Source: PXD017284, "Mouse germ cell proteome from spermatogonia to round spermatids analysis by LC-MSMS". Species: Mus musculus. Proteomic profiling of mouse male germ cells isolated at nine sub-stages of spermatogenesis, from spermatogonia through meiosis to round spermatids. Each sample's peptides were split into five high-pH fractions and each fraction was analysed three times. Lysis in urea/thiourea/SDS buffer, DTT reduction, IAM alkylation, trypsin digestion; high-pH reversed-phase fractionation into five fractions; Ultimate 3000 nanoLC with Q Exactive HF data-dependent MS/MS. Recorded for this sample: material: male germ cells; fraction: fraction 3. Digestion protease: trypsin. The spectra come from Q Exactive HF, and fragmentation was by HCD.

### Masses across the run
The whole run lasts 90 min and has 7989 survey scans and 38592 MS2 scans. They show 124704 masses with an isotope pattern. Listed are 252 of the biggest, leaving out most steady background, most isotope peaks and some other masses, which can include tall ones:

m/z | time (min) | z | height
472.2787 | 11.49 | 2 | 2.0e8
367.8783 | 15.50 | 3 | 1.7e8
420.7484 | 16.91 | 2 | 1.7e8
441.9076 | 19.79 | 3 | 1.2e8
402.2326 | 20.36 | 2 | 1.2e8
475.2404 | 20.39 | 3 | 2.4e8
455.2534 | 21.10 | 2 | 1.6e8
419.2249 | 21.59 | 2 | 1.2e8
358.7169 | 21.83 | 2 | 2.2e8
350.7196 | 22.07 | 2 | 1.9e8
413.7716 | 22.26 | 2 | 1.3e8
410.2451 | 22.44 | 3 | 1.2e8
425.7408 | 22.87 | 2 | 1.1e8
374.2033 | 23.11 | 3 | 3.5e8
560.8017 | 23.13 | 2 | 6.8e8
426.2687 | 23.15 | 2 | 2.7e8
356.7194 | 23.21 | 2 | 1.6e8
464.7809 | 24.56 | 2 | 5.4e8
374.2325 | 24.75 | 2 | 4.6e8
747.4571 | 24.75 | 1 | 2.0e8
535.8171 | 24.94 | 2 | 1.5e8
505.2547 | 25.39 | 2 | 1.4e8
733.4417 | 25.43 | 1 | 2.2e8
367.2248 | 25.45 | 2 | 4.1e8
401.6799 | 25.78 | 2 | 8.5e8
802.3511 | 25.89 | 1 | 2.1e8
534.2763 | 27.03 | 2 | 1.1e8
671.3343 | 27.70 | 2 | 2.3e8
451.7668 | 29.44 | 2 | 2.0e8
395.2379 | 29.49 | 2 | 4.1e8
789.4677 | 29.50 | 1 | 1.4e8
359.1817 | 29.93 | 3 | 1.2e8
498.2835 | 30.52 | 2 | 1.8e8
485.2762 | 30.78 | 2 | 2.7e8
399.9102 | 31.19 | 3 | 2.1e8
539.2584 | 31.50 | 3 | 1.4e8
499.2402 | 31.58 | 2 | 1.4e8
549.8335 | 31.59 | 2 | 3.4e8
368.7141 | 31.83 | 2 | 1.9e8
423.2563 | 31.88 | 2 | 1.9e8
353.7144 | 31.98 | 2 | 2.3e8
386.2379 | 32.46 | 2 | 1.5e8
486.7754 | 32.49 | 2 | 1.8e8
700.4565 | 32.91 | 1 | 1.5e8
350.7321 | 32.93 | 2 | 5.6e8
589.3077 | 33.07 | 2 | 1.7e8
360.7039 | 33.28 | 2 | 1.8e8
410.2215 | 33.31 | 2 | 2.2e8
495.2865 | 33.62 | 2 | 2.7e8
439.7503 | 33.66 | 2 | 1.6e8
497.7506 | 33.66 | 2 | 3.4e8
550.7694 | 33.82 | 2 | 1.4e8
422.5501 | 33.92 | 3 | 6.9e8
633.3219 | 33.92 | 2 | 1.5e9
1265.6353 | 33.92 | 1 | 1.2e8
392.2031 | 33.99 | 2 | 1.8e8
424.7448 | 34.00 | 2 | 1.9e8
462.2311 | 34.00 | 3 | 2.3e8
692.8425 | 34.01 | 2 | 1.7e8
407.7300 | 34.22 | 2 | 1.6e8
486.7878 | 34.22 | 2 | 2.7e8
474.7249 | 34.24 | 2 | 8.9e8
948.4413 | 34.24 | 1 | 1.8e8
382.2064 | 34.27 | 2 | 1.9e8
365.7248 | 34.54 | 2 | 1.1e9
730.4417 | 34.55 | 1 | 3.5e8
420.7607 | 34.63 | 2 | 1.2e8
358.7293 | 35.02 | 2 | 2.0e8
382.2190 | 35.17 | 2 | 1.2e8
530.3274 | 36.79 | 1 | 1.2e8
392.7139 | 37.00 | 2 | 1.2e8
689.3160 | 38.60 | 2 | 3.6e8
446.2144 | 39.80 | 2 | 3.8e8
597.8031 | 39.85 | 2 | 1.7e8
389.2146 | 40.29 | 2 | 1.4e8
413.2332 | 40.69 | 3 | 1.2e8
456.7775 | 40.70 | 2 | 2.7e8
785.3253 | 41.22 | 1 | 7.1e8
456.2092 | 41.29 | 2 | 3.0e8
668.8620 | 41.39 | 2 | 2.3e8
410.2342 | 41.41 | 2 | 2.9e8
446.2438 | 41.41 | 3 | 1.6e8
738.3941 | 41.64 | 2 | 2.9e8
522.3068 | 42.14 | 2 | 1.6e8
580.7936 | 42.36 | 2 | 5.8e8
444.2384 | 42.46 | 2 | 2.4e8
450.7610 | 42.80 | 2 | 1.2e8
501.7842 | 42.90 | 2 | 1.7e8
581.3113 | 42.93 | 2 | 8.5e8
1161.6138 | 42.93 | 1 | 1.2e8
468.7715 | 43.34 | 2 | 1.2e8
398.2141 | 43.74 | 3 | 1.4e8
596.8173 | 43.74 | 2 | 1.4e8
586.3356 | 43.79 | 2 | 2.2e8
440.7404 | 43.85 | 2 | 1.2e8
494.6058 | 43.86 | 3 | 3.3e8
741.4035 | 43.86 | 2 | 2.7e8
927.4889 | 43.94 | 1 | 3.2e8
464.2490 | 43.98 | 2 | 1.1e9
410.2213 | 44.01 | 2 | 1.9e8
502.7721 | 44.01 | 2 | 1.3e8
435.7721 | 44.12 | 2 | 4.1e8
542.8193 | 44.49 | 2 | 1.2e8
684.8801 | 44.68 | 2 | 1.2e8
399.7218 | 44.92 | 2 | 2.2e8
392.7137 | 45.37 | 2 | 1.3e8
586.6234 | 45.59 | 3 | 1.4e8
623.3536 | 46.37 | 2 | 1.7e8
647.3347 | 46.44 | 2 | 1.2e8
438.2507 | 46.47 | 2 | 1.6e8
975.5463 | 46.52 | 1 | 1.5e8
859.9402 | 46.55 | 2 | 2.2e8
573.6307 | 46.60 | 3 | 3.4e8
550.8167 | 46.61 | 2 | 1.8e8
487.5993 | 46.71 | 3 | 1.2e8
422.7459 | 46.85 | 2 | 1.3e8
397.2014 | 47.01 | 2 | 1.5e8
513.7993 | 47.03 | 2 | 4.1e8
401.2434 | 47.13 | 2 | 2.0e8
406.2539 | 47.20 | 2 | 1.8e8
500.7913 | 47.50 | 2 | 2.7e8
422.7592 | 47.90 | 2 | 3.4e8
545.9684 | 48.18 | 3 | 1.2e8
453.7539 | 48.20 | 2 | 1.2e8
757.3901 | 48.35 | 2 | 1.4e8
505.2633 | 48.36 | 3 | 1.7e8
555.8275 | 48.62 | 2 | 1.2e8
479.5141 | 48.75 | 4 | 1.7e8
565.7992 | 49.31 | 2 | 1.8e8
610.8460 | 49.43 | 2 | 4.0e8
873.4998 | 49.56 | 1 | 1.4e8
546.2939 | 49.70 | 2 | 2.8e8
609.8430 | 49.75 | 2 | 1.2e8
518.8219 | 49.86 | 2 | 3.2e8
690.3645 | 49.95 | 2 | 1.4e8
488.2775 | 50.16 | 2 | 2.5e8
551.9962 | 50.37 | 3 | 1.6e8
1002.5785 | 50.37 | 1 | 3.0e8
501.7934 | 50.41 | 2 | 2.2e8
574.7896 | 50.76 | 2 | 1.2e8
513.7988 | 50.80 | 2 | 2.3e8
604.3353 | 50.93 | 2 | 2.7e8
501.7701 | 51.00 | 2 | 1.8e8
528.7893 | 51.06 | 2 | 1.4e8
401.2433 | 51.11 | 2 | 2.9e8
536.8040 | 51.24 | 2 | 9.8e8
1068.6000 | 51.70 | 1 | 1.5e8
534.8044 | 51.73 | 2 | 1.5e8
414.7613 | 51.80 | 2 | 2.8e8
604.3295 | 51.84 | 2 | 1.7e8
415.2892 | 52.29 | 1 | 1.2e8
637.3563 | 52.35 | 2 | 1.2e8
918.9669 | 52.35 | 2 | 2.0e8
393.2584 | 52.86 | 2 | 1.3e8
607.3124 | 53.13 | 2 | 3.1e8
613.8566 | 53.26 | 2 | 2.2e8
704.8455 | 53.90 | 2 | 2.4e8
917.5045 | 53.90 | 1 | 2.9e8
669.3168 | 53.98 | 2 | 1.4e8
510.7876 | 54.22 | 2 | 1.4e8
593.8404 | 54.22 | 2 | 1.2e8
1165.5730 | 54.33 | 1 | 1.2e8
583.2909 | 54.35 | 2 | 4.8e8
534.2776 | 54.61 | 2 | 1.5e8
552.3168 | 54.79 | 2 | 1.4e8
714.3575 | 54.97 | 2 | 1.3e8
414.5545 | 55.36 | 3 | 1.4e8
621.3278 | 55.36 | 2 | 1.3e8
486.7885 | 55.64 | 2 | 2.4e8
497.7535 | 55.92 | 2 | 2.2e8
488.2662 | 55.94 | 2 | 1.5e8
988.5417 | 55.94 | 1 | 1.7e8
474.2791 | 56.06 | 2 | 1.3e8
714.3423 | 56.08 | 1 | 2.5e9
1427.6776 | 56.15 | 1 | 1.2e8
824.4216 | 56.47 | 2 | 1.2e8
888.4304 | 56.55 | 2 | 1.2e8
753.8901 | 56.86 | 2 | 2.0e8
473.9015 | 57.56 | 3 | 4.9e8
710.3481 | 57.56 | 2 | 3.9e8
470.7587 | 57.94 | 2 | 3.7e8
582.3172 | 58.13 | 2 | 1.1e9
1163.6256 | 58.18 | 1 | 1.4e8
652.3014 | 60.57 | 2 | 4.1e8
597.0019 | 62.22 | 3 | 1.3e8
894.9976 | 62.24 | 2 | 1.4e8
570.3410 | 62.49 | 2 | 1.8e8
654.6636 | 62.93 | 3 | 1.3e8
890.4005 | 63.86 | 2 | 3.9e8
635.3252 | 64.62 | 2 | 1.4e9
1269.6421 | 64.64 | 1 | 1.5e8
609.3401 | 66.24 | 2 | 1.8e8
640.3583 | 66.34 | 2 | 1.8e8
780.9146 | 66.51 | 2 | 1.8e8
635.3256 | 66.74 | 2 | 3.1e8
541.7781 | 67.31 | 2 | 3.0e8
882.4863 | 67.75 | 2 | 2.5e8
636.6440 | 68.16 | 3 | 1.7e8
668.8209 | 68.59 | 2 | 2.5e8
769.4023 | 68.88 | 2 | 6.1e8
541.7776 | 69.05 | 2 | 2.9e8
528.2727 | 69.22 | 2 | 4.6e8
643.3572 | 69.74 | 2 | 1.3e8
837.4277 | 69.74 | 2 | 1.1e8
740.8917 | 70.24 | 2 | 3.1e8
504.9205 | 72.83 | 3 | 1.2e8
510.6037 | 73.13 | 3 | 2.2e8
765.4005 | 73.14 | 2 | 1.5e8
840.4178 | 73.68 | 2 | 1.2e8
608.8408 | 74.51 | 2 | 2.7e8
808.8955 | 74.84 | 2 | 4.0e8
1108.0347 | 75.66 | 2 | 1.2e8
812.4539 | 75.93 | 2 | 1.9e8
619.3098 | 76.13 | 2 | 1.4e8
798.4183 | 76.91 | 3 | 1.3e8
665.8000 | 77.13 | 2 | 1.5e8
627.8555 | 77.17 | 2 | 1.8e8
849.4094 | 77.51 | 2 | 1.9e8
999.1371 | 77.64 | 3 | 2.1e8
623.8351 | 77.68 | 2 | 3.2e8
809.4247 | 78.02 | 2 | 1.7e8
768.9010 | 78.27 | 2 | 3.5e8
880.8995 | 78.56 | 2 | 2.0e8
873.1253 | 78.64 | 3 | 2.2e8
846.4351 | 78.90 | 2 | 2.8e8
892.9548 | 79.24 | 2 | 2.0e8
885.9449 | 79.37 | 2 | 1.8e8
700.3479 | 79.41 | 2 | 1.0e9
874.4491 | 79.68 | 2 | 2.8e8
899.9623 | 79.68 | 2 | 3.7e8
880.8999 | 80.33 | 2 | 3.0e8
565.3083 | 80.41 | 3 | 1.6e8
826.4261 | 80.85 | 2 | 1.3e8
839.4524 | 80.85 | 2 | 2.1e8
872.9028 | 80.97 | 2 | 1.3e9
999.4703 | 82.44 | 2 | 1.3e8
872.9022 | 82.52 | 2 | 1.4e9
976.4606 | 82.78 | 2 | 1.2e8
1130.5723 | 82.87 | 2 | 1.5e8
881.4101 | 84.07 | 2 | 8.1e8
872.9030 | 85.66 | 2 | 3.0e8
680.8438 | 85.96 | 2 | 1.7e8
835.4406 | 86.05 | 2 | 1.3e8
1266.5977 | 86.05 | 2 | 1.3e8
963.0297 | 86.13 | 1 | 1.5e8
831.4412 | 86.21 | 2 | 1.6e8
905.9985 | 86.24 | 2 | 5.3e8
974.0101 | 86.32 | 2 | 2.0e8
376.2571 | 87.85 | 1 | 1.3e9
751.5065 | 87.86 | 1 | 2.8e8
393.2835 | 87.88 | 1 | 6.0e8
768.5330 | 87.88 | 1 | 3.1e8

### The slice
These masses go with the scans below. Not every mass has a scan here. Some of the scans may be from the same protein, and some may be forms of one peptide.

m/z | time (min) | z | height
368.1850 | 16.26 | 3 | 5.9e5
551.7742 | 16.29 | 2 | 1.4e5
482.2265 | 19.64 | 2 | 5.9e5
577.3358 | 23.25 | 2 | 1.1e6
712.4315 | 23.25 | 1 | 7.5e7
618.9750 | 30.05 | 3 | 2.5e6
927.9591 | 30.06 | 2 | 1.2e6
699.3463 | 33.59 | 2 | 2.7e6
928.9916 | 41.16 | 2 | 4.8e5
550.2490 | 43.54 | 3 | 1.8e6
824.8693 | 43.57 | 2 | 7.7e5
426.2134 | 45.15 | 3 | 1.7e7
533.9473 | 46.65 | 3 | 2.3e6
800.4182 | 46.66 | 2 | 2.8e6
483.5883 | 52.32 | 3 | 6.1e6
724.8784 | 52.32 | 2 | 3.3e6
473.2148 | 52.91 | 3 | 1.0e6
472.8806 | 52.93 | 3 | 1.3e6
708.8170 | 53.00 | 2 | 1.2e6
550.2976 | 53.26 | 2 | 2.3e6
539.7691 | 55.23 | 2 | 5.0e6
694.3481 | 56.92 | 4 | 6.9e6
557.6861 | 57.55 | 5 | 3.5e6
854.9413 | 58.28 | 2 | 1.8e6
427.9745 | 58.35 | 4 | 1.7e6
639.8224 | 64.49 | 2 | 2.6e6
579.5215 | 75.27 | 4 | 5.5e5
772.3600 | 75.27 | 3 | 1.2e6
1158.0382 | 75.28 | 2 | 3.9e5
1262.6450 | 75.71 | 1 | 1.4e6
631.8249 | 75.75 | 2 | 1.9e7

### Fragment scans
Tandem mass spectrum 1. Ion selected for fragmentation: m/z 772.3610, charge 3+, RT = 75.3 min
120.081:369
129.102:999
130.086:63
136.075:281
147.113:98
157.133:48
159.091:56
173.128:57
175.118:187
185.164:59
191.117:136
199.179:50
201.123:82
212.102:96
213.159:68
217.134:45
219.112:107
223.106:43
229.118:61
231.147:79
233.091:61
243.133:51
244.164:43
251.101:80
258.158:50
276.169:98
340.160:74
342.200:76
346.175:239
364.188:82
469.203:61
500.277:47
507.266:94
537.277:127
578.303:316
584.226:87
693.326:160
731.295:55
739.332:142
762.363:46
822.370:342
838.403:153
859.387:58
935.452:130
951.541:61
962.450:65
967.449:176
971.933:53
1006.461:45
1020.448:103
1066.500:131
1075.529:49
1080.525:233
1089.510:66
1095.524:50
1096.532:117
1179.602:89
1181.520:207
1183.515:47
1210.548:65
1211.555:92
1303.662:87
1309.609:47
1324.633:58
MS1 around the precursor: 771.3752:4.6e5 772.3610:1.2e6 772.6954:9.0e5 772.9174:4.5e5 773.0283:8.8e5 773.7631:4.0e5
Top candidate: KFPNQEDFKDMIEDAGFQR
Probability: 0.99
Protein: 2-methoxy-6-polyprenyl-1,4-benzoquinol methylase, mitochondrial (Coq5, Q9CXI0)
Peak identities:
| m/z | ion |
|---|---|
| 120.081 | immonium F |
| 175.118 | y1+ |
| 258.158 | b2-H2O+ |
| 276.169 | b2+ |
| 340.160 | internal PNQ |
| 469.203 | internal PNQE |
| 507.266 | y4+ |
| 578.303 | y5+ |
| 584.226 | internal PNQED |
| 693.326 | y6+ |
| 731.295 | internal PNQEDF |
| 822.370 | y7+ |
| 859.387 | b7+ |
| 935.452 | y8+ |
| 971.933 | y16++ |
| 1006.461 | b8+ |
| 1020.448 | y17++ |
| 1066.500 | y9+ |
| 1181.520 | y10+ |
| 1309.609 | y11+ |

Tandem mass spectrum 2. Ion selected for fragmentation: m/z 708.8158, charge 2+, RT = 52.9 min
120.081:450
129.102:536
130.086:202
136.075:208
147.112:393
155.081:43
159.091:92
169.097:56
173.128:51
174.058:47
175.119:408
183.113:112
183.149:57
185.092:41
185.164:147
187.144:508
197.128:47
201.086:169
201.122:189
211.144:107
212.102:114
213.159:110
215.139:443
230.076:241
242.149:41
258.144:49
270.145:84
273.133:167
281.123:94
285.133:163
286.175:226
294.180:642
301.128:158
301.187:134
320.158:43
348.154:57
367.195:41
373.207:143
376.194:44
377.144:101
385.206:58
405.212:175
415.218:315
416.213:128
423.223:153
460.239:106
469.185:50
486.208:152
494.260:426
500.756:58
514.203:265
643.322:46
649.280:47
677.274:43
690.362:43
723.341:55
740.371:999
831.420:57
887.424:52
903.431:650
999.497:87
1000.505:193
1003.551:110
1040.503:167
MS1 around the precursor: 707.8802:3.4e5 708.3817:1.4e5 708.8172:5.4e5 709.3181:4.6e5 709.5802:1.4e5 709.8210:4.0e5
Top candidate: NDFHYPSYFAR
Probability: 0.99
Protein: Galactosylceramide sulfotransferase (Gal3st1, Q9JHE4)
Peak identities:
| m/z | ion |
|---|---|
| 120.081 | immonium F |
| 136.075 | immonium Y |
| 175.119 | y1+ |
| 230.076 | b2+ |
| 348.154 | internal YPS |
| 376.194 | y3-NH3+ |
| 377.144 | b3+ |
| 486.208 | a4+ |
| 514.203 | b4+ |
| 643.322 | y5+ |
| 677.274 | b5+ |
| 723.341 | y6-NH3+ |
| 740.371 | y6+ |
| 903.431 | y7+ |
| 1040.503 | y8+ |

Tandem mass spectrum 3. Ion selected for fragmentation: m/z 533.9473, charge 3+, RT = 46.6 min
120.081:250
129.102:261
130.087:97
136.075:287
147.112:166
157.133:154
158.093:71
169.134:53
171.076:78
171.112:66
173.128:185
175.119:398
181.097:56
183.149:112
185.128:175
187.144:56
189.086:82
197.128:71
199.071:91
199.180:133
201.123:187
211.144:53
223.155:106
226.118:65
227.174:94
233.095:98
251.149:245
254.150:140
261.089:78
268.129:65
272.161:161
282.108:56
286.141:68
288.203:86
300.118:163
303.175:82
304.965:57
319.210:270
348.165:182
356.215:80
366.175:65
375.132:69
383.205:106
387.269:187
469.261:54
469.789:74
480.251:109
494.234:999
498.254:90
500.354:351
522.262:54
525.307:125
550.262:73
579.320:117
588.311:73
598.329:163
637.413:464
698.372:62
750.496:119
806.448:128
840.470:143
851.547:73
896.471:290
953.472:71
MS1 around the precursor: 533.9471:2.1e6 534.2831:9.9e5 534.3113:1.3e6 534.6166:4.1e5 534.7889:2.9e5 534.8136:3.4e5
Top candidate: HLDQPLPTSISTYK
Probability: 0.99
Protein: DNA repair protein complementing XP-C cells homolog (Xpc, P51612)
Peak identities:
| m/z | ion |
|---|---|
| 129.102 | y1-H2O+ |
| 130.087 | y1-NH3+ |
| 136.075 | immonium Y |
| 147.112 | y1+ |
| 223.155 | a2+ |
| 251.149 | b2+ |
| 268.129 | internal PTS-H2O |
| 286.141 | internal PTS |
| 348.165 | b3-H2O+ |
| 366.175 | b3+ |
| 494.234 | b4+ |
| 498.254 | y4+ |
| 698.372 | y6+ |
| 896.471 | y8+ |

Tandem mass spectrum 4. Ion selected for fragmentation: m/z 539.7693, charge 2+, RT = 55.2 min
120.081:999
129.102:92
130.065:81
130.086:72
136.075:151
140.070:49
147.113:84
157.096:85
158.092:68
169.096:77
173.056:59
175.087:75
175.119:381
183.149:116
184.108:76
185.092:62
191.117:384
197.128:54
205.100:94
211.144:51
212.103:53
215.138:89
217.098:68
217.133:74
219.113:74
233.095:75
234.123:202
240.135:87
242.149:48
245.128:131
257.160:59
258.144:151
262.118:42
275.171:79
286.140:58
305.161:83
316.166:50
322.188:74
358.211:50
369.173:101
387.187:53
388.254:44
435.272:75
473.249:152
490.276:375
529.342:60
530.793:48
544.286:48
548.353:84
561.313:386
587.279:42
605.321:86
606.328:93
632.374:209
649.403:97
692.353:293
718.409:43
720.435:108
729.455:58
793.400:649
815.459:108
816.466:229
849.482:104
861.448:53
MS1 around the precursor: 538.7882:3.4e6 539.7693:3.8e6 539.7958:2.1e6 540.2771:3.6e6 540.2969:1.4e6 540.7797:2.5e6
Top candidate: DGITMAPAFR
Probability: 0.99
Protein: Fibronectin type III and SPRY domain-containing protein 1 (Fsd1, Q7TPM6)
Peak identities:
| m/z | ion |
|---|---|
| 120.081 | immonium F |
| 158.092 | y1-NH3+ |
| 169.096 | internal AP |
| 173.056 | b2+ |
| 175.119 | y1+ |
| 191.117 | internal AF-CO |
| 197.128 | internal IT-H2O |
| 205.100 | internal TM-CO |
| 215.138 | internal IT |
| 219.113 | internal AF |
| 233.095 | internal TM |
| 240.135 | internal APA |
| 258.144 | a3+ |
| 286.140 | b3+ |
| 305.161 | y2-NH3+ |
| 316.166 | internal PAF |
| 322.188 | y2+ |
| 369.173 | b4-H2O+ |
| 387.187 | b4+ |
| 473.249 | y4-NH3+ |
| 490.276 | y4+ |
| 544.286 | y5-NH3+ |
| 561.313 | y5+ |
| 692.353 | y6+ |
| 793.400 | y7+ |

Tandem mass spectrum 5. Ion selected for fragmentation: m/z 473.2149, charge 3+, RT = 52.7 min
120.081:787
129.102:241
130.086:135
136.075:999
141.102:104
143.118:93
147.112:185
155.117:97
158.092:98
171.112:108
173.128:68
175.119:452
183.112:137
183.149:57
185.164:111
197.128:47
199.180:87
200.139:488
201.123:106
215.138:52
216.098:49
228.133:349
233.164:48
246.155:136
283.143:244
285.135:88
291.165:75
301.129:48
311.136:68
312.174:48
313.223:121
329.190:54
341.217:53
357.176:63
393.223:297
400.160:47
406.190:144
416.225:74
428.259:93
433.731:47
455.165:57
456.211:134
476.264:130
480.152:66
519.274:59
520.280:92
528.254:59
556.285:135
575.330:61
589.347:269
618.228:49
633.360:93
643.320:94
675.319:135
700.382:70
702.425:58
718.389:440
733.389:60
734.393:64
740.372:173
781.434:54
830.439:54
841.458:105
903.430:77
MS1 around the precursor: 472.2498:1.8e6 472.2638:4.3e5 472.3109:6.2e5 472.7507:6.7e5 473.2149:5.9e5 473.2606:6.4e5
Top candidate: NDFHYPSYFAR with an M+1 precursor
Probability: 0.99
Protein: Galactosylceramide sulfotransferase (Gal3st1, Q9JHE4)
Peak identities:
| m/z | ion |
|---|---|
| 120.081 | immonium F |
| 136.075 | immonium Y |
| 158.092 | y1-NH3+ |
| 175.119 | y1+ |
| 246.155 | y2+ |
| 393.223 | y3+ |
| 400.160 | internal DFH |
| 556.285 | y4+ |
| 643.320 | y5+ |
| 740.372 | y6+ |
| 903.430 | y7+ |

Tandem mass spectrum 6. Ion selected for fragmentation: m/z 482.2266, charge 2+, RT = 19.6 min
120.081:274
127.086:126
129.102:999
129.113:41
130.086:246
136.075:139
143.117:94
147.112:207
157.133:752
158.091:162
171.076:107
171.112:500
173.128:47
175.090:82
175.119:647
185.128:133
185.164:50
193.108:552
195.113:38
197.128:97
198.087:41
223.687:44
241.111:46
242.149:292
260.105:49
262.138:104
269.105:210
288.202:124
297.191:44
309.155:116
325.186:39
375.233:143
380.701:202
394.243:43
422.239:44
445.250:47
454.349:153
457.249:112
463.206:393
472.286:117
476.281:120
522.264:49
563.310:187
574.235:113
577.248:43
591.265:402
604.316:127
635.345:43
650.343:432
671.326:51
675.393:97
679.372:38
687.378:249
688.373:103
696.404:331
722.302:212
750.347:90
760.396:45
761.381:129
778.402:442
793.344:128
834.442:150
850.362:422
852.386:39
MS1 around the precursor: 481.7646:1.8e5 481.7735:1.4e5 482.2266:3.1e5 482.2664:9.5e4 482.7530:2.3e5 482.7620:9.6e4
Top candidate: LGAMQGC(cam)AR
Probability: 0.99
Protein: Isoform 3 of SH2B adapter protein 1 (Sh2b1, Q91ZM2-3) (or a close relative)
Peak identities:
| m/z | ion |
|---|---|
| 129.113 | immonium R |
| 143.117 | a2+ |
| 158.091 | y1-NH3+ |
| 171.112 | b2+ |
| 175.119 | y1+ |
| 242.149 | b3+ |
| 260.105 | internal GAM |
| 463.206 | y4+ |
| 574.235 | y5-NH3+ |
| 591.265 | y5+ |
| 722.302 | y6+ |
| 793.344 | y7+ |
| 850.362 | y8+ |
Likely co-fragmented peptide: AIQSSTSIR, charge 2, m/z 481.76; its peaks: b2+ 185.128, y2+ 288.202, y3+ 375.233, y4+ 476.281, y5+ 563.310, y6+ 650.343, y7+ 778.402

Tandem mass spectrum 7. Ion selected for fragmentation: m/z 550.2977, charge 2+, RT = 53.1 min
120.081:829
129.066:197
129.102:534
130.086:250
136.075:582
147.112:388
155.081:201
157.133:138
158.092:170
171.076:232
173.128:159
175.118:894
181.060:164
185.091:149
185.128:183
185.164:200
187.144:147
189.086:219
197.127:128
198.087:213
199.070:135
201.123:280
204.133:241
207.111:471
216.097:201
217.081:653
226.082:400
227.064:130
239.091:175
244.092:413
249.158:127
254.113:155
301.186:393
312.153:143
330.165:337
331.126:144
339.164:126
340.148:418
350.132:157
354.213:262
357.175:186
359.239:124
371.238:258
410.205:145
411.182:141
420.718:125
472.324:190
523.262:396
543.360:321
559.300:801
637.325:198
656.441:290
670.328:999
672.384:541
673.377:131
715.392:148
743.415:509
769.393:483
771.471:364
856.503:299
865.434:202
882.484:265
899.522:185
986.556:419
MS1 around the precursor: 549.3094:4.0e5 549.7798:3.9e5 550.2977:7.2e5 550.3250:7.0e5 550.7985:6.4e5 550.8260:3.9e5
Top candidate: QDLALGMPVR
Probability: 0.99
Protein: Protein zyg-11 homolog B (Zyg11b, Q3UFS0)
Peak identities:
| m/z | ion |
|---|---|
| 158.092 | y1-NH3+ |
| 175.118 | y1+ |
| 216.097 | a2+ |
| 226.082 | b2-H2O+ |
| 227.064 | b2-NH3+ |
| 244.092 | b2+ |
| 339.164 | b3-H2O+ |
| 340.148 | b3-NH3+ |
| 354.213 | y3-NH3+ |
| 357.175 | b3+ |
| 371.238 | y3+ |
| 410.205 | b4-H2O+ |
| 411.182 | b4-NH3+ |
| 559.300 | y5+ |
| 672.384 | y6+ |
| 743.415 | y7+ |
| 856.503 | y8+ |
Likely co-fragmented peptide: TDLVFGQYR, charge 2, m/z 549.78; its peaks: b2+ 217.081, b3+ 330.165, y4+ 523.262, y5+ 670.328, y6+ 769.393, y7+ 882.484

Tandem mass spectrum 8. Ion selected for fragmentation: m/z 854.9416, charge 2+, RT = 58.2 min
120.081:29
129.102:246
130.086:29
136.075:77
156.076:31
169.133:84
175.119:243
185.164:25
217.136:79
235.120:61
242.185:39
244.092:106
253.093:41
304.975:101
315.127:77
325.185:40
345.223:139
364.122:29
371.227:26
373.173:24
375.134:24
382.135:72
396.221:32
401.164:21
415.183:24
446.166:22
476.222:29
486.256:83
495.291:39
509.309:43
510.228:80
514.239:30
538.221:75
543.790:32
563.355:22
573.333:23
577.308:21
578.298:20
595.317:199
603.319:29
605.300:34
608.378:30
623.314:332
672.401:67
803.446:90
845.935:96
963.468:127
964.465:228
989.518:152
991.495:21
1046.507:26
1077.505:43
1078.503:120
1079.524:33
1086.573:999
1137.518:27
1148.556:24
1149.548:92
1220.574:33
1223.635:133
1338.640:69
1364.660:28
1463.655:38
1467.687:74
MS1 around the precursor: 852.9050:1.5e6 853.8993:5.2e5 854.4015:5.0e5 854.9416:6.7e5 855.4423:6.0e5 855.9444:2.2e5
Top candidate: LKEDHPWMVVEGIR
Probability: 0.99
Protein: Fibronectin type III and SPRY domain-containing protein 1 (Fsd1, Q7TPM6)
Peak identities:
| m/z | ion |
|---|---|
| 175.119 | y1+ |
| 235.120 | internal HP |
| 242.185 | b2+ |
| 253.093 | internal DH |
| 345.223 | y3+ |
| 364.122 | internal EDH-H2O |
| 371.227 | b3+ |
| 373.173 | internal KED |
| 382.135 | internal EDH |
| 486.256 | b4+ |
| 510.228 | internal KEDH |
| 543.790 | y9++ |
| 573.333 | y5+ |
| 595.317 | a5+ |
| 603.319 | y10-H2O++ |
| 605.300 | b5-H2O+ |
| 623.314 | b5+ |
| 672.401 | y6+ |
| 803.446 | y7+ |
| 845.935 | precursor-H2O++ |
| 989.518 | y8+ |
| 1086.573 | y9+ |
| 1223.635 | y10+ |
| 1364.660 | b11+ |
| 1467.687 | y12+ |

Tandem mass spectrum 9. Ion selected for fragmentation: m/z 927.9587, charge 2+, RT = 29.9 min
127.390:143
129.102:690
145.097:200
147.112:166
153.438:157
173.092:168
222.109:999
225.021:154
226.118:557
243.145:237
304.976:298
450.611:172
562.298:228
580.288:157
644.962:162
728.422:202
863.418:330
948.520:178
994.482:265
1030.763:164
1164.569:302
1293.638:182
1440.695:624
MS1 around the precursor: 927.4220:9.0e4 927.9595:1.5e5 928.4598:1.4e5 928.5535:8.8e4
Top candidate: TANKFEGLSQQASTSSAK
Probability: 0.90
Protein: Arf-GAP with SH3 domain, ANK repeat and PH domain-containing protein 1 (Asap1, Q9QWY8)
Peak identities:
| m/z | ion |
|---|---|
| 129.102 | y1-H2O+ |
| 145.097 | a2+ |
| 147.112 | y1+ |
| 173.092 | b2+ |
| 562.298 | b5+ |
| 580.288 | y6+ |
| 994.482 | y10+ |
| 1164.569 | y12+ |
| 1293.638 | y13+ |
| 1440.695 | y14+ |

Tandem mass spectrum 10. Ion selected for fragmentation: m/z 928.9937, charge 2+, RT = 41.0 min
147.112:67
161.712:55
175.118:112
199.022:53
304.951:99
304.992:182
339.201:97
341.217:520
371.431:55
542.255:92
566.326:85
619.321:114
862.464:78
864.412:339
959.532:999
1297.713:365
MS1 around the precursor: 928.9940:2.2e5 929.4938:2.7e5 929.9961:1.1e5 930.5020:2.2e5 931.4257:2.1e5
Top candidate: TATGTQPLQPPQAPQPPK
Probability: 0.90
Protein: Isoform 3 of Rab GTPase-activating protein 1-like (Rabgap1l, A6H6A9-3)
Peak identities:
| m/z | ion |
|---|---|
| 147.112 | y1+ |
| 339.201 | internal QPL |
| 341.217 | y3+ |
| 542.255 | b6-H2O+ |
| 566.326 | y5+ |
| 619.321 | internal PPQAPQ |
| 862.464 | y8+ |
| 959.532 | y9+ |
| 1297.713 | y12+ |

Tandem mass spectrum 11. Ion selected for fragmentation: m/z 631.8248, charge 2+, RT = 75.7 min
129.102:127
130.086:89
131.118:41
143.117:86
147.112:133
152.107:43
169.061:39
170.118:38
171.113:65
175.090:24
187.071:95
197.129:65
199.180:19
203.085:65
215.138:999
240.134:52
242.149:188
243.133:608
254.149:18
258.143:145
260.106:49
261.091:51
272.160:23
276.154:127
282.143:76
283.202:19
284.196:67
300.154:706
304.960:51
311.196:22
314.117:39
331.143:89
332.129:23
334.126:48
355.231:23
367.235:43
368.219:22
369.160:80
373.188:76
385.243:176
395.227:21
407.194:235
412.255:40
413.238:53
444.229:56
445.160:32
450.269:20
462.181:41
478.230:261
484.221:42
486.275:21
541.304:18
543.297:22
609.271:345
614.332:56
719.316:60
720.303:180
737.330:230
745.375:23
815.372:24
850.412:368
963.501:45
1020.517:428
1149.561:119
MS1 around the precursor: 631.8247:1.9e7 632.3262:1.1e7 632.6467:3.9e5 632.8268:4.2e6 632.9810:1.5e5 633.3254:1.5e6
Top candidate: LEGLLQMAMEK
Probability: 0.99
Protein: PNMA family member 6E (Pnma6e, A0A140LIU8)
Peak identities:
| m/z | ion |
|---|---|
| 129.102 | y1-H2O+ |
| 130.086 | y1-NH3+ |
| 143.117 | internal GL-CO |
| 147.112 | y1+ |
| 169.061 | internal EG-H2O |
| 171.113 | internal GL |
| 175.090 | internal MA-CO |
| 187.071 | internal EG |
| 203.085 | internal MA |
| 215.138 | a2+ |
| 242.149 | internal LQ |
| 243.133 | b2+ |
| 258.143 | y2-H2O+ |
| 260.106 | internal QM |
| 261.091 | internal ME |
| 272.160 | a3+ |
| 276.154 | y2+ |
| 282.143 | b3-H2O+ |
| 284.196 | internal GLL |
| 300.154 | b3+ |
| 314.117 | internal AME-H2O |
| 331.143 | internal QMA |
| 332.129 | internal AME |
| 334.126 | internal MAM |
| 355.231 | internal LLQ |
| 373.188 | internal LQM |
| 385.243 | a4+ |
| 395.227 | b4-H2O+ |
| 407.194 | y3+ |
| 412.255 | internal GLLQ |
| 413.238 | b4+ |
| 444.229 | internal LQMA |
| 462.181 | internal QMAM |
| 478.230 | y4+ |
| 486.275 | internal LLQM |
| 609.271 | y5+ |
| 719.316 | y6-H2O+ |
| 720.303 | y6-NH3+ |
| 737.330 | y6+ |
| 850.412 | y7+ |
| 963.501 | y8+ |
| 1020.517 | y9+ |
| 1149.561 | y10+ |

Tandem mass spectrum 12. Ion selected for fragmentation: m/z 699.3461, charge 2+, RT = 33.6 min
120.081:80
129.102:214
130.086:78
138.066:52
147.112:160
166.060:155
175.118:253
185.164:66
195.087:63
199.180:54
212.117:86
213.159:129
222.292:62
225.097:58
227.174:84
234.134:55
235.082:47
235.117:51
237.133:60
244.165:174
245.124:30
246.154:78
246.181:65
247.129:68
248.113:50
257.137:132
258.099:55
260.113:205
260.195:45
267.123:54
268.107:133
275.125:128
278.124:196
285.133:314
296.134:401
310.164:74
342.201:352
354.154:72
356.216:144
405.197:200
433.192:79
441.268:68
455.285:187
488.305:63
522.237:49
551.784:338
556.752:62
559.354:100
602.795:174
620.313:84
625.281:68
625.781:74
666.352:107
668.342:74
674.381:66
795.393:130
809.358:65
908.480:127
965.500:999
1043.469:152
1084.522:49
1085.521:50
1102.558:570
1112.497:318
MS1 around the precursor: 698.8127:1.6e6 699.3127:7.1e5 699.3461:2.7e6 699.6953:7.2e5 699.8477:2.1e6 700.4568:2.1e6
Top candidate: ASHHGLEQYLSR
Probability: 0.99
Protein: Guided entry of tail-anchored proteins factor CAMLG (Camlg, P49070)
Peak identities:
| m/z | ion |
|---|---|
| 175.118 | y1+ |
| 245.124 | y2-NH3+ |
| 278.124 | b3-H2O+ |
| 296.134 | b3+ |
| 405.197 | a4+ |
| 433.192 | b4+ |
| 551.784 | y9++ |
| 620.313 | y10++ |
| 666.352 | y5+ |
| 795.393 | y6+ |
| 908.480 | y7+ |
| 965.500 | y8+ |
| 1102.558 | y9+ |

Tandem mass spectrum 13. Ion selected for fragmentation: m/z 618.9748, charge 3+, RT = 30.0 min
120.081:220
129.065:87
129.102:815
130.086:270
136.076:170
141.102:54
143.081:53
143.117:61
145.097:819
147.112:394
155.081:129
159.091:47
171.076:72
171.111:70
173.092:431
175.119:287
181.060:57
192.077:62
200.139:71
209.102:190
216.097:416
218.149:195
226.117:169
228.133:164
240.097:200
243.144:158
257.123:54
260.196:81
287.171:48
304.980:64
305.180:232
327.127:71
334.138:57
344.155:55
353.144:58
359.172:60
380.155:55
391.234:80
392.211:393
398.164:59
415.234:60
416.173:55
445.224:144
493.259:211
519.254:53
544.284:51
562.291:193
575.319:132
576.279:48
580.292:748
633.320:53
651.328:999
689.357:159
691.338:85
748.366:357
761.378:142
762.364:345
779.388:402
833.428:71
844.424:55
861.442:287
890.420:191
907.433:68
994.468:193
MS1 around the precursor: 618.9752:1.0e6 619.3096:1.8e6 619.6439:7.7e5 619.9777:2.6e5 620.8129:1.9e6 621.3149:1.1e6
Same neutral mass as scan 9, at another charge and at about the same time. The peaks in common include scan 9's b2+, b5+, y1+, y6+ and y10+.
Top candidate: TANKFEGLSQQASTSSAK
Probability: 0.99
Protein: Arf-GAP with SH3 domain, ANK repeat and PH domain-containing protein 1 (Asap1, Q9QWY8)
Peak identities:
| m/z | ion |
|---|---|
| 120.081 | immonium F |
| 129.102 | y1-H2O+ |
| 130.086 | y1-NH3+ |
| 143.117 | internal GL-CO |
| 145.097 | a2+ |
| 147.112 | y1+ |
| 155.081 | b2-H2O+ |
| 171.111 | internal GL |
| 173.092 | b2+ |
| 200.139 | y2-H2O+ |
| 216.097 | internal SQ |
| 218.149 | y2+ |
| 243.144 | internal NK |
| 257.123 | internal QQ |
| 287.171 | y3-H2O+ |
| 305.180 | y3+ |
| 334.138 | internal FEG |
| 344.155 | internal SQQ |
| 392.211 | y4+ |
| 445.224 | y9-H2O++ |
| 493.259 | y5+ |
| 519.254 | internal NKFE |
| 544.284 | b5-H2O+ |
| 562.291 | b5+ |
| 580.292 | y6+ |
| 633.320 | y7-H2O+ |
| 651.328 | y7+ |
| 691.338 | b6+ |
| 748.366 | b7+ |
| 761.378 | y8-H2O+ |
| 762.364 | y8-NH3+ |
| 779.388 | y8+ |
| 844.424 | b8-NH3+ |
| 861.442 | b8+ |
| 890.420 | y9-NH3+ |
| 994.468 | y10+ |

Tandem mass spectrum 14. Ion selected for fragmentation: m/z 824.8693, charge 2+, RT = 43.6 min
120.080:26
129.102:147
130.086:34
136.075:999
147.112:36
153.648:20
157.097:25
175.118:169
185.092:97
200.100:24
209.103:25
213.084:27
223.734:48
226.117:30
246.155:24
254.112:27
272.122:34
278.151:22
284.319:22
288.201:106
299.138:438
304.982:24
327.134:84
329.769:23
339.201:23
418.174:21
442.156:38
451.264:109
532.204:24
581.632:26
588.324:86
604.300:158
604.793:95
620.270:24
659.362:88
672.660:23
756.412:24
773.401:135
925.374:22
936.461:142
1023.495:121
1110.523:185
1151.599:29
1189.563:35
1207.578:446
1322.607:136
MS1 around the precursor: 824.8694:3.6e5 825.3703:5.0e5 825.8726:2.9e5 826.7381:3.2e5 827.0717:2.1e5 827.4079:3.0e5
Top candidate: YYDPSSYNAHYLR
Probability: 0.99
Protein: Galactosylceramide sulfotransferase (Gal3st1, Q9JHE4)
Peak identities:
| m/z | ion |
|---|---|
| 136.075 | immonium Y |
| 157.097 | internal PS-CO |
| 175.118 | y1+ |
| 185.092 | internal PS |
| 209.103 | internal AH |
| 213.084 | internal DP |
| 254.112 | internal PSS-H2O |
| 272.122 | internal PSS |
| 288.201 | y2+ |
| 299.138 | a2+ |
| 327.134 | b2+ |
| 442.156 | b3+ |
| 451.264 | y3+ |
| 588.324 | y4+ |
| 604.300 | y10++ |
| 659.362 | y5+ |
| 773.401 | y6+ |
| 936.461 | y7+ |
| 1023.495 | y8+ |
| 1110.523 | y9+ |
| 1189.563 | y10-H2O+ |
| 1207.578 | y10+ |
| 1322.607 | y11+ |

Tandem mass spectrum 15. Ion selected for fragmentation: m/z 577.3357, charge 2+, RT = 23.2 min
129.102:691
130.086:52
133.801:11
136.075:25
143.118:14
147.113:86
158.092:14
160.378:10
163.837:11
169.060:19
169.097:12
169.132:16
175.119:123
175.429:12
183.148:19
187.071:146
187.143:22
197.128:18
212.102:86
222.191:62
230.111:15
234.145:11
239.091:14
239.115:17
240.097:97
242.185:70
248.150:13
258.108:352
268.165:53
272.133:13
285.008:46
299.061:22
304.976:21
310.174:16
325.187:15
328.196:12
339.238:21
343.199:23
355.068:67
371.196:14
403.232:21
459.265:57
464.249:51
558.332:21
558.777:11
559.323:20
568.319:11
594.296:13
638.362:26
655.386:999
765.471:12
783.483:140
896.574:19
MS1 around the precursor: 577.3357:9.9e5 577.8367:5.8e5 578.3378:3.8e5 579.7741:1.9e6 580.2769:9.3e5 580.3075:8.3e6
Top candidate: EGALKPVAVNR
Probability: 0.99
Protein: Isoform 3 of Rab GTPase-activating protein 1-like (Rabgap1l, A6H6A9-3) (or a close relative)
Peak identities:
| m/z | ion |
|---|---|
| 158.092 | y1-NH3+ |
| 169.060 | b2-H2O+ |
| 169.132 | internal PV-CO |
| 175.119 | y1+ |
| 187.071 | b2+ |
| 197.128 | internal PV |
| 230.111 | a3+ |
| 240.097 | b3-H2O+ |
| 242.185 | internal LK |
| 258.108 | b3+ |
| 268.165 | internal PVA |
| 272.133 | y2-NH3+ |
| 328.196 | y6++ |
| 339.238 | internal LKP |
| 343.199 | a4+ |
| 371.196 | b4+ |
| 459.265 | y4+ |
| 558.332 | y5+ |
| 638.362 | y6-NH3+ |
| 655.386 | y6+ |
| 783.483 | y7+ |
| 896.574 | y8+ |

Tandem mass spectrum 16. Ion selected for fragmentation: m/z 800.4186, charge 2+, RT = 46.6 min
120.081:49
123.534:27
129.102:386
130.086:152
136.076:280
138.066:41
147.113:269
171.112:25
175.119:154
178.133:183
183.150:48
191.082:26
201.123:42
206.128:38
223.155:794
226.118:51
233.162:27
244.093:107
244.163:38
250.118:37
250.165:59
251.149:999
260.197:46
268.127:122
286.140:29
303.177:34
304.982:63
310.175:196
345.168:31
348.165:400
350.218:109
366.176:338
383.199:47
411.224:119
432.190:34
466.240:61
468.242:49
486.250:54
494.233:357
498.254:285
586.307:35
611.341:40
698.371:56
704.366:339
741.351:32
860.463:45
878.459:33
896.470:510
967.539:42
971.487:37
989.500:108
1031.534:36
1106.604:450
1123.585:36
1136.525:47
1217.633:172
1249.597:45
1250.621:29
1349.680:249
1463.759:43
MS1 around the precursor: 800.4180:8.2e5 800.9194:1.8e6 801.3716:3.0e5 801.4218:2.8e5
Same neutral mass as scan 3, at another charge and at about the same time. The peaks in common include that scan's b2+, b3+, b4+, y1+, y4+, y6+ and y8+.
Top candidate: HLDQPLPTSISTYK
Probability: 0.99
Protein: DNA repair protein complementing XP-C cells homolog (Xpc, P51612)
Peak identities:
| m/z | ion |
|---|---|
| 129.102 | y1-H2O+ |
| 130.086 | y1-NH3+ |
| 136.076 | immonium Y |
| 147.113 | y1+ |
| 201.123 | internal SI |
| 223.155 | a2+ |
| 226.118 | internal QP |
| 244.093 | internal DQ |
| 251.149 | b2+ |
| 268.127 | internal PTS-H2O |
| 286.140 | internal PTS |
| 310.175 | y2+ |
| 348.165 | b3-H2O+ |
| 366.176 | b3+ |
| 411.224 | y3+ |
| 466.240 | a4+ |
| 486.250 | b9-H2O++ |
| 494.233 | b4+ |
| 498.254 | y4+ |
| 586.307 | b11-H2O++ |
| 611.341 | y5+ |
| 698.371 | y6+ |
| 704.366 | b6+ |
| 878.459 | y8-H2O+ |
| 896.470 | y8+ |
| 971.487 | b9-H2O+ |
| 989.500 | b9+ |
| 1106.604 | y10+ |
| 1217.633 | y11-NH3+ |
| 1349.680 | y12+ |

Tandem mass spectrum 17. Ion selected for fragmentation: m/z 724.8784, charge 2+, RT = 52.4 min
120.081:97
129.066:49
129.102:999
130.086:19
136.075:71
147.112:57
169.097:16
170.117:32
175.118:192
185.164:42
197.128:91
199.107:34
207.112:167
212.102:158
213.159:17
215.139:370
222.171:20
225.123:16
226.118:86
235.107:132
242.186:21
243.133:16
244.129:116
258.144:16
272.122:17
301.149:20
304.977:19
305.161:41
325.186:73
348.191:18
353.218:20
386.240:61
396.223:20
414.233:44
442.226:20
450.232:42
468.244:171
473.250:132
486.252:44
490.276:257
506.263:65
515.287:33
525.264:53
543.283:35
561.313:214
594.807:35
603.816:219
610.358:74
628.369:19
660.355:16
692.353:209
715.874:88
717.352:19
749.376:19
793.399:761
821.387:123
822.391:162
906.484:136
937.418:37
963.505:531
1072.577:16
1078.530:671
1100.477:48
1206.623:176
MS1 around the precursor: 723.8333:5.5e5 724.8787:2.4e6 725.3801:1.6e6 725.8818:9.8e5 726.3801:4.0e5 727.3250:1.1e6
Against scan 4, the neutral mass is about 370.22 Da heavier. The peaks in common include that scan's y1+, y4+, y5+, y6+ and y7+.
Top candidate: EIKDGITMAPAFR
Probability: 0.99
Protein: Fibronectin type III and SPRY domain-containing protein 1 (Fsd1, Q7TPM6)
Peak identities:
| m/z | ion |
|---|---|
| 120.081 | immonium F |
| 169.097 | internal AP |
| 175.118 | y1+ |
| 215.139 | a2+ |
| 225.123 | b2-H2O+ |
| 242.186 | internal IK |
| 243.133 | b2+ |
| 244.129 | internal KD |
| 301.149 | internal KDG |
| 305.161 | y2-NH3+ |
| 353.218 | b3-H2O+ |
| 414.233 | internal IKDG |
| 468.244 | b4-H2O+ |
| 473.250 | y4-NH3+ |
| 486.252 | b4+ |
| 490.276 | y4+ |
| 525.264 | b5-H2O+ |
| 561.313 | y5+ |
| 594.807 | y11-H2O++ |
| 603.816 | y11++ |
| 660.355 | y12++ |
| 692.353 | y6+ |
| 715.874 | precursor-H2O++ |
| 793.399 | y7+ |
| 906.484 | y8+ |
| 963.505 | y9+ |
| 1078.530 | y10+ |
| 1206.623 | y11+ |

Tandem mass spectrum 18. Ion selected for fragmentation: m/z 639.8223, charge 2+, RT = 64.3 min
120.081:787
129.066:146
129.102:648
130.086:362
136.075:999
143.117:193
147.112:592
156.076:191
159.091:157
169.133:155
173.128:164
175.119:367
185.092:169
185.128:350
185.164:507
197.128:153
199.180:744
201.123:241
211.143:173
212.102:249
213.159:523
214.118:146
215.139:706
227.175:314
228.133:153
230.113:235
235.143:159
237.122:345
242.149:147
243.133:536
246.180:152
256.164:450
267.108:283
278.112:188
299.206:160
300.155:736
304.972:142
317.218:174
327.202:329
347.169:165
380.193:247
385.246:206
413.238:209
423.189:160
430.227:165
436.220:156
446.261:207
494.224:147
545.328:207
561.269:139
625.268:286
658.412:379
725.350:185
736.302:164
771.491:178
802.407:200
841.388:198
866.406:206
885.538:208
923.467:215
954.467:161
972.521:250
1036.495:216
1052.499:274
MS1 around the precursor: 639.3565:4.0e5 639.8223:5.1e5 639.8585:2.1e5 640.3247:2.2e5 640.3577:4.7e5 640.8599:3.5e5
Against scan 11, this peptide measures about 16.00 Da heavier. Shared peaks include that scan's b2+, b3+, b4+ and y1+. Moved by the same mass: scan 11's y3+ to 423.189, y4+ to 494.224, y5+ to 625.268, y7+ to 866.406.
Top candidate: LEGLLQMAM(ox)EK
Probability: 0.98
Protein: PNMA family member 6E (Pnma6e, A0A140LIU8)
Peak identities:
| m/z | ion |
|---|---|
| 129.102 | y1-H2O+ |
| 130.086 | y1-NH3+ |
| 147.112 | y1+ |
| 215.139 | a2+ |
| 243.133 | b2+ |
| 300.155 | b3+ |
| 385.246 | a4+ |
| 413.238 | b4+ |
| 423.189 | y3+ |
| 430.227 | y4-CH4SO+ |
| 494.224 | y4+ |
| 561.269 | y5-CH4SO+ |
| 625.268 | y5+ |
| 736.302 | y6-NH3+ |
| 802.407 | y7-CH4SO+ |
| 866.406 | y7+ |
| 972.521 | y9-CH4SO+ |

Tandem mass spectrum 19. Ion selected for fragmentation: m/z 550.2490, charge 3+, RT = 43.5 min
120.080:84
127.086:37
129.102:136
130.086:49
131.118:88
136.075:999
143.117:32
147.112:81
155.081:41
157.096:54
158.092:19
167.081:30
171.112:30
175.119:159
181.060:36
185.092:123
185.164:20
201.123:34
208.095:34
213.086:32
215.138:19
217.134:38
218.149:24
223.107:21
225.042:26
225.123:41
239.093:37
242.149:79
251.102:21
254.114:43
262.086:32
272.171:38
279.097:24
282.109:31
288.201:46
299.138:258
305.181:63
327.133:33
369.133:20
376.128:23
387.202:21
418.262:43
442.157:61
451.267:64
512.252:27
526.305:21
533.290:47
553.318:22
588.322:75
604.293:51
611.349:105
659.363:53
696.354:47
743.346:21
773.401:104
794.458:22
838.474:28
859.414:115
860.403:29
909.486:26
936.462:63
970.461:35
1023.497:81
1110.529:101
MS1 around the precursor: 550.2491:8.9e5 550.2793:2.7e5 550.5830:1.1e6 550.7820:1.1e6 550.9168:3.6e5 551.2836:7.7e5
The same neutral mass as scan 14, at another charge and at about the same time. Recurring here: that scan's y3+, y4+, y5+, y6+, y7+, y8+, y9+ and y10++.
Top candidate: YYDPSSYNAHYLR
Probability: 0.99
Protein: Galactosylceramide sulfotransferase (Gal3st1, Q9JHE4)
Peak identities:
| m/z | ion |
|---|---|
| 136.075 | immonium Y |
| 157.096 | internal PS-CO |
| 158.092 | y1-NH3+ |
| 167.081 | internal PS-H2O |
| 175.119 | y1+ |
| 185.092 | internal PS |
| 213.086 | internal DP |
| 223.107 | internal SY-CO |
| 251.102 | internal SY |
| 279.097 | internal YD |
| 288.201 | y2+ |
| 299.138 | a2+ |
| 327.133 | b2+ |
| 387.202 | y6++ |
| 442.157 | b3+ |
| 451.267 | y3+ |
| 512.252 | y8++ |
| 588.322 | y4+ |
| 604.293 | y10++ |
| 659.363 | y5+ |
| 743.346 | y12++ |
| 773.401 | y6+ |
| 936.462 | y7+ |
| 1023.497 | y8+ |
| 1110.529 | y9+ |

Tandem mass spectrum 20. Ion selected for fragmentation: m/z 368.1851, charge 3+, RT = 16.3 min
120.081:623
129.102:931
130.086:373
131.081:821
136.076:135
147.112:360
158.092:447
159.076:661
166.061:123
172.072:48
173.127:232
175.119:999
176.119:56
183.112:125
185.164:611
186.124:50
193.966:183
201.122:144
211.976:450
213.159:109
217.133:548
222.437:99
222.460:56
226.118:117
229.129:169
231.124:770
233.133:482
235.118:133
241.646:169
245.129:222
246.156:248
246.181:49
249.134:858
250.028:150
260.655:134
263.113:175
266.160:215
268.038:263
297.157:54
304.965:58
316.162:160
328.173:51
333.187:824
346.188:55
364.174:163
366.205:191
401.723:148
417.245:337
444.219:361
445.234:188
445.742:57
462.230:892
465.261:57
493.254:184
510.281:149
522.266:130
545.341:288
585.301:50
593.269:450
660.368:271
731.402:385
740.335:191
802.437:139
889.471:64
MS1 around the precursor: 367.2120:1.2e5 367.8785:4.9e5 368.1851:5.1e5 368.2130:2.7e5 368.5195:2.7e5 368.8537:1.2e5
Top candidate: KHPFMESAR
Probability: 0.99
Protein: DNA endonuclease RBBP8 (Rbbp8, Q80YR6)
Peak identities:
| m/z | ion |
|---|---|
| 120.081 | immonium F |
| 158.092 | y1-NH3+ |
| 175.119 | y1+ |
| 229.129 | y2-NH3+ |
| 246.156 | y2+ |
| 249.134 | b2-NH3+ |
| 266.160 | b2+ |
| 316.162 | y3-NH3+ |
| 333.187 | y3+ |
| 346.188 | b3-NH3+ |
| 444.219 | y4-H2O+ |
| 462.230 | y4+ |
| 493.254 | b4-NH3+ |
| 510.281 | b4+ |
| 593.269 | y5+ |
| 740.335 | y6+ |
Likely co-fragmented peptide: VLSAADKGNVK, charge 3, m/z 367.88; its peaks: y1+ 147.112, b2+ 213.159, y2+ 246.181, y4+ 417.245, y5+ 545.341, y6+ 660.368, y7+ 731.402, y8+ 802.437, y9+ 889.471

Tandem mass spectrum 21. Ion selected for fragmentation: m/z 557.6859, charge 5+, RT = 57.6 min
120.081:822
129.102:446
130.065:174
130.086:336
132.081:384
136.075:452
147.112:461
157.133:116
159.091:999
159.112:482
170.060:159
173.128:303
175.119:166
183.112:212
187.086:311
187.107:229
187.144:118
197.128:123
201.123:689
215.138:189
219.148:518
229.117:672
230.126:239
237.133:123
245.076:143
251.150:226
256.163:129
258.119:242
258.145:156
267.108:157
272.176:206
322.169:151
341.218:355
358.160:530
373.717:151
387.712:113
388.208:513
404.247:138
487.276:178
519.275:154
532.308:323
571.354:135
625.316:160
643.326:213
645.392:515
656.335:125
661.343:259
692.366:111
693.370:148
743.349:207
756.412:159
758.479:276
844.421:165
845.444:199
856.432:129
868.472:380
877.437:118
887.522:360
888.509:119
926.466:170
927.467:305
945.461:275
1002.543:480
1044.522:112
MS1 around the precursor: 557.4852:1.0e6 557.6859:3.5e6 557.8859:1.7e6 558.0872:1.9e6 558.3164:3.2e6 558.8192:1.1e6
Top candidate: not identified

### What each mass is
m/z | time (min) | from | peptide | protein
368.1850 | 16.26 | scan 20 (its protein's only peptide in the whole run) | KHPFMESAR | Rbbp8 (rests on one peptide)
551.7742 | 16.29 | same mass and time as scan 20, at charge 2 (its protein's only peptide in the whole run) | KHPFMESAR | Rbbp8 (rests on one peptide)
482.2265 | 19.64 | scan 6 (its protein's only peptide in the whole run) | LGAMQGC(cam)AR | Sh2b1 (or a close relative) (rests on one peptide)
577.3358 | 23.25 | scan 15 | EGALKPVAVNR | Rabgap1l (or a close relative)
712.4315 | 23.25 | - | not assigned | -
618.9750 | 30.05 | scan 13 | TANKFEGLSQQASTSSAK | Asap1
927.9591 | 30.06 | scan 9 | TANKFEGLSQQASTSSAK | Asap1
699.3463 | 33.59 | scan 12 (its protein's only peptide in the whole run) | ASHHGLEQYLSR | Camlg (rests on one peptide)
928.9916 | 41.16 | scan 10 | TATGTQPLQPPQAPQPPK | Rabgap1l
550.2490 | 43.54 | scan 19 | YYDPSSYNAHYLR | Gal3st1
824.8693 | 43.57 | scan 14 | YYDPSSYNAHYLR | Gal3st1
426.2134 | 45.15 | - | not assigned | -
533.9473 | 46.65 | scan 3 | HLDQPLPTSISTYK | Xpc
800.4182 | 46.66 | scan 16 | HLDQPLPTSISTYK | Xpc
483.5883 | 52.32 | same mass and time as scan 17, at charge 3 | EIKDGITMAPAFR | Fsd1
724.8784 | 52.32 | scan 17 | EIKDGITMAPAFR | Fsd1
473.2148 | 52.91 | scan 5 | NDFHYPSYFAR with an M+1 precursor | Gal3st1
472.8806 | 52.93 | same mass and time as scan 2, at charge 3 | NDFHYPSYFAR | Gal3st1
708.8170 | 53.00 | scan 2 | NDFHYPSYFAR | Gal3st1
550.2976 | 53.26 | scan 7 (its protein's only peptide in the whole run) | QDLALGMPVR | Zyg11b (rests on one peptide)
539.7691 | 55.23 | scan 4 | DGITMAPAFR | Fsd1
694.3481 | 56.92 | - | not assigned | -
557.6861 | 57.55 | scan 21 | not assigned | -
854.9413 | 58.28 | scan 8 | LKEDHPWMVVEGIR | Fsd1
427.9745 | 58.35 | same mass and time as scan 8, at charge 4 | LKEDHPWMVVEGIR | Fsd1
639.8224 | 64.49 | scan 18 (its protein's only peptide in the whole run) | LEGLLQMAM(ox)EK | Pnma6e (rests on one peptide)
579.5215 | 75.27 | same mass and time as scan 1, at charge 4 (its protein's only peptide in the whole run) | KFPNQEDFKDMIEDAGFQR | Coq5 (rests on one peptide)
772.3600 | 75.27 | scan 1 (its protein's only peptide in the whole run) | KFPNQEDFKDMIEDAGFQR | Coq5 (rests on one peptide)
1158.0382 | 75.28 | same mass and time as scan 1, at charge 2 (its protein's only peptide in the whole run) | KFPNQEDFKDMIEDAGFQR | Coq5 (rests on one peptide)
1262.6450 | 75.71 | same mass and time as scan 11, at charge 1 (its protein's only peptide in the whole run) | LEGLLQMAMEK | Pnma6e (rests on one peptide)
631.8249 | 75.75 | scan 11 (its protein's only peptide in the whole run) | LEGLLQMAMEK | Pnma6e (rests on one peptide)

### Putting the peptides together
- Scans 2, 5, 14 and 19: 2 peptides of Galactosylceramide sulfotransferase (Gal3st1, Q9JHE4). These scans cover residues 113-123 and 203-215 of its 423 residues.
- Scans 4, 8 and 17: 3 peptides of Fibronectin type III and SPRY domain-containing protein 1 (Fsd1, Q7TPM6). These scans cover residues 119-131 and 213-226 of its 496 residues.
- Scans 10 and 15: 2 peptides of Isoform 3 of Rab GTPase-activating protein 1-like (Rabgap1l, A6H6A9-3). These scans cover residues 270-280 and 350-367 of its 370 residues. 1 of the peptides could also come from a close relative.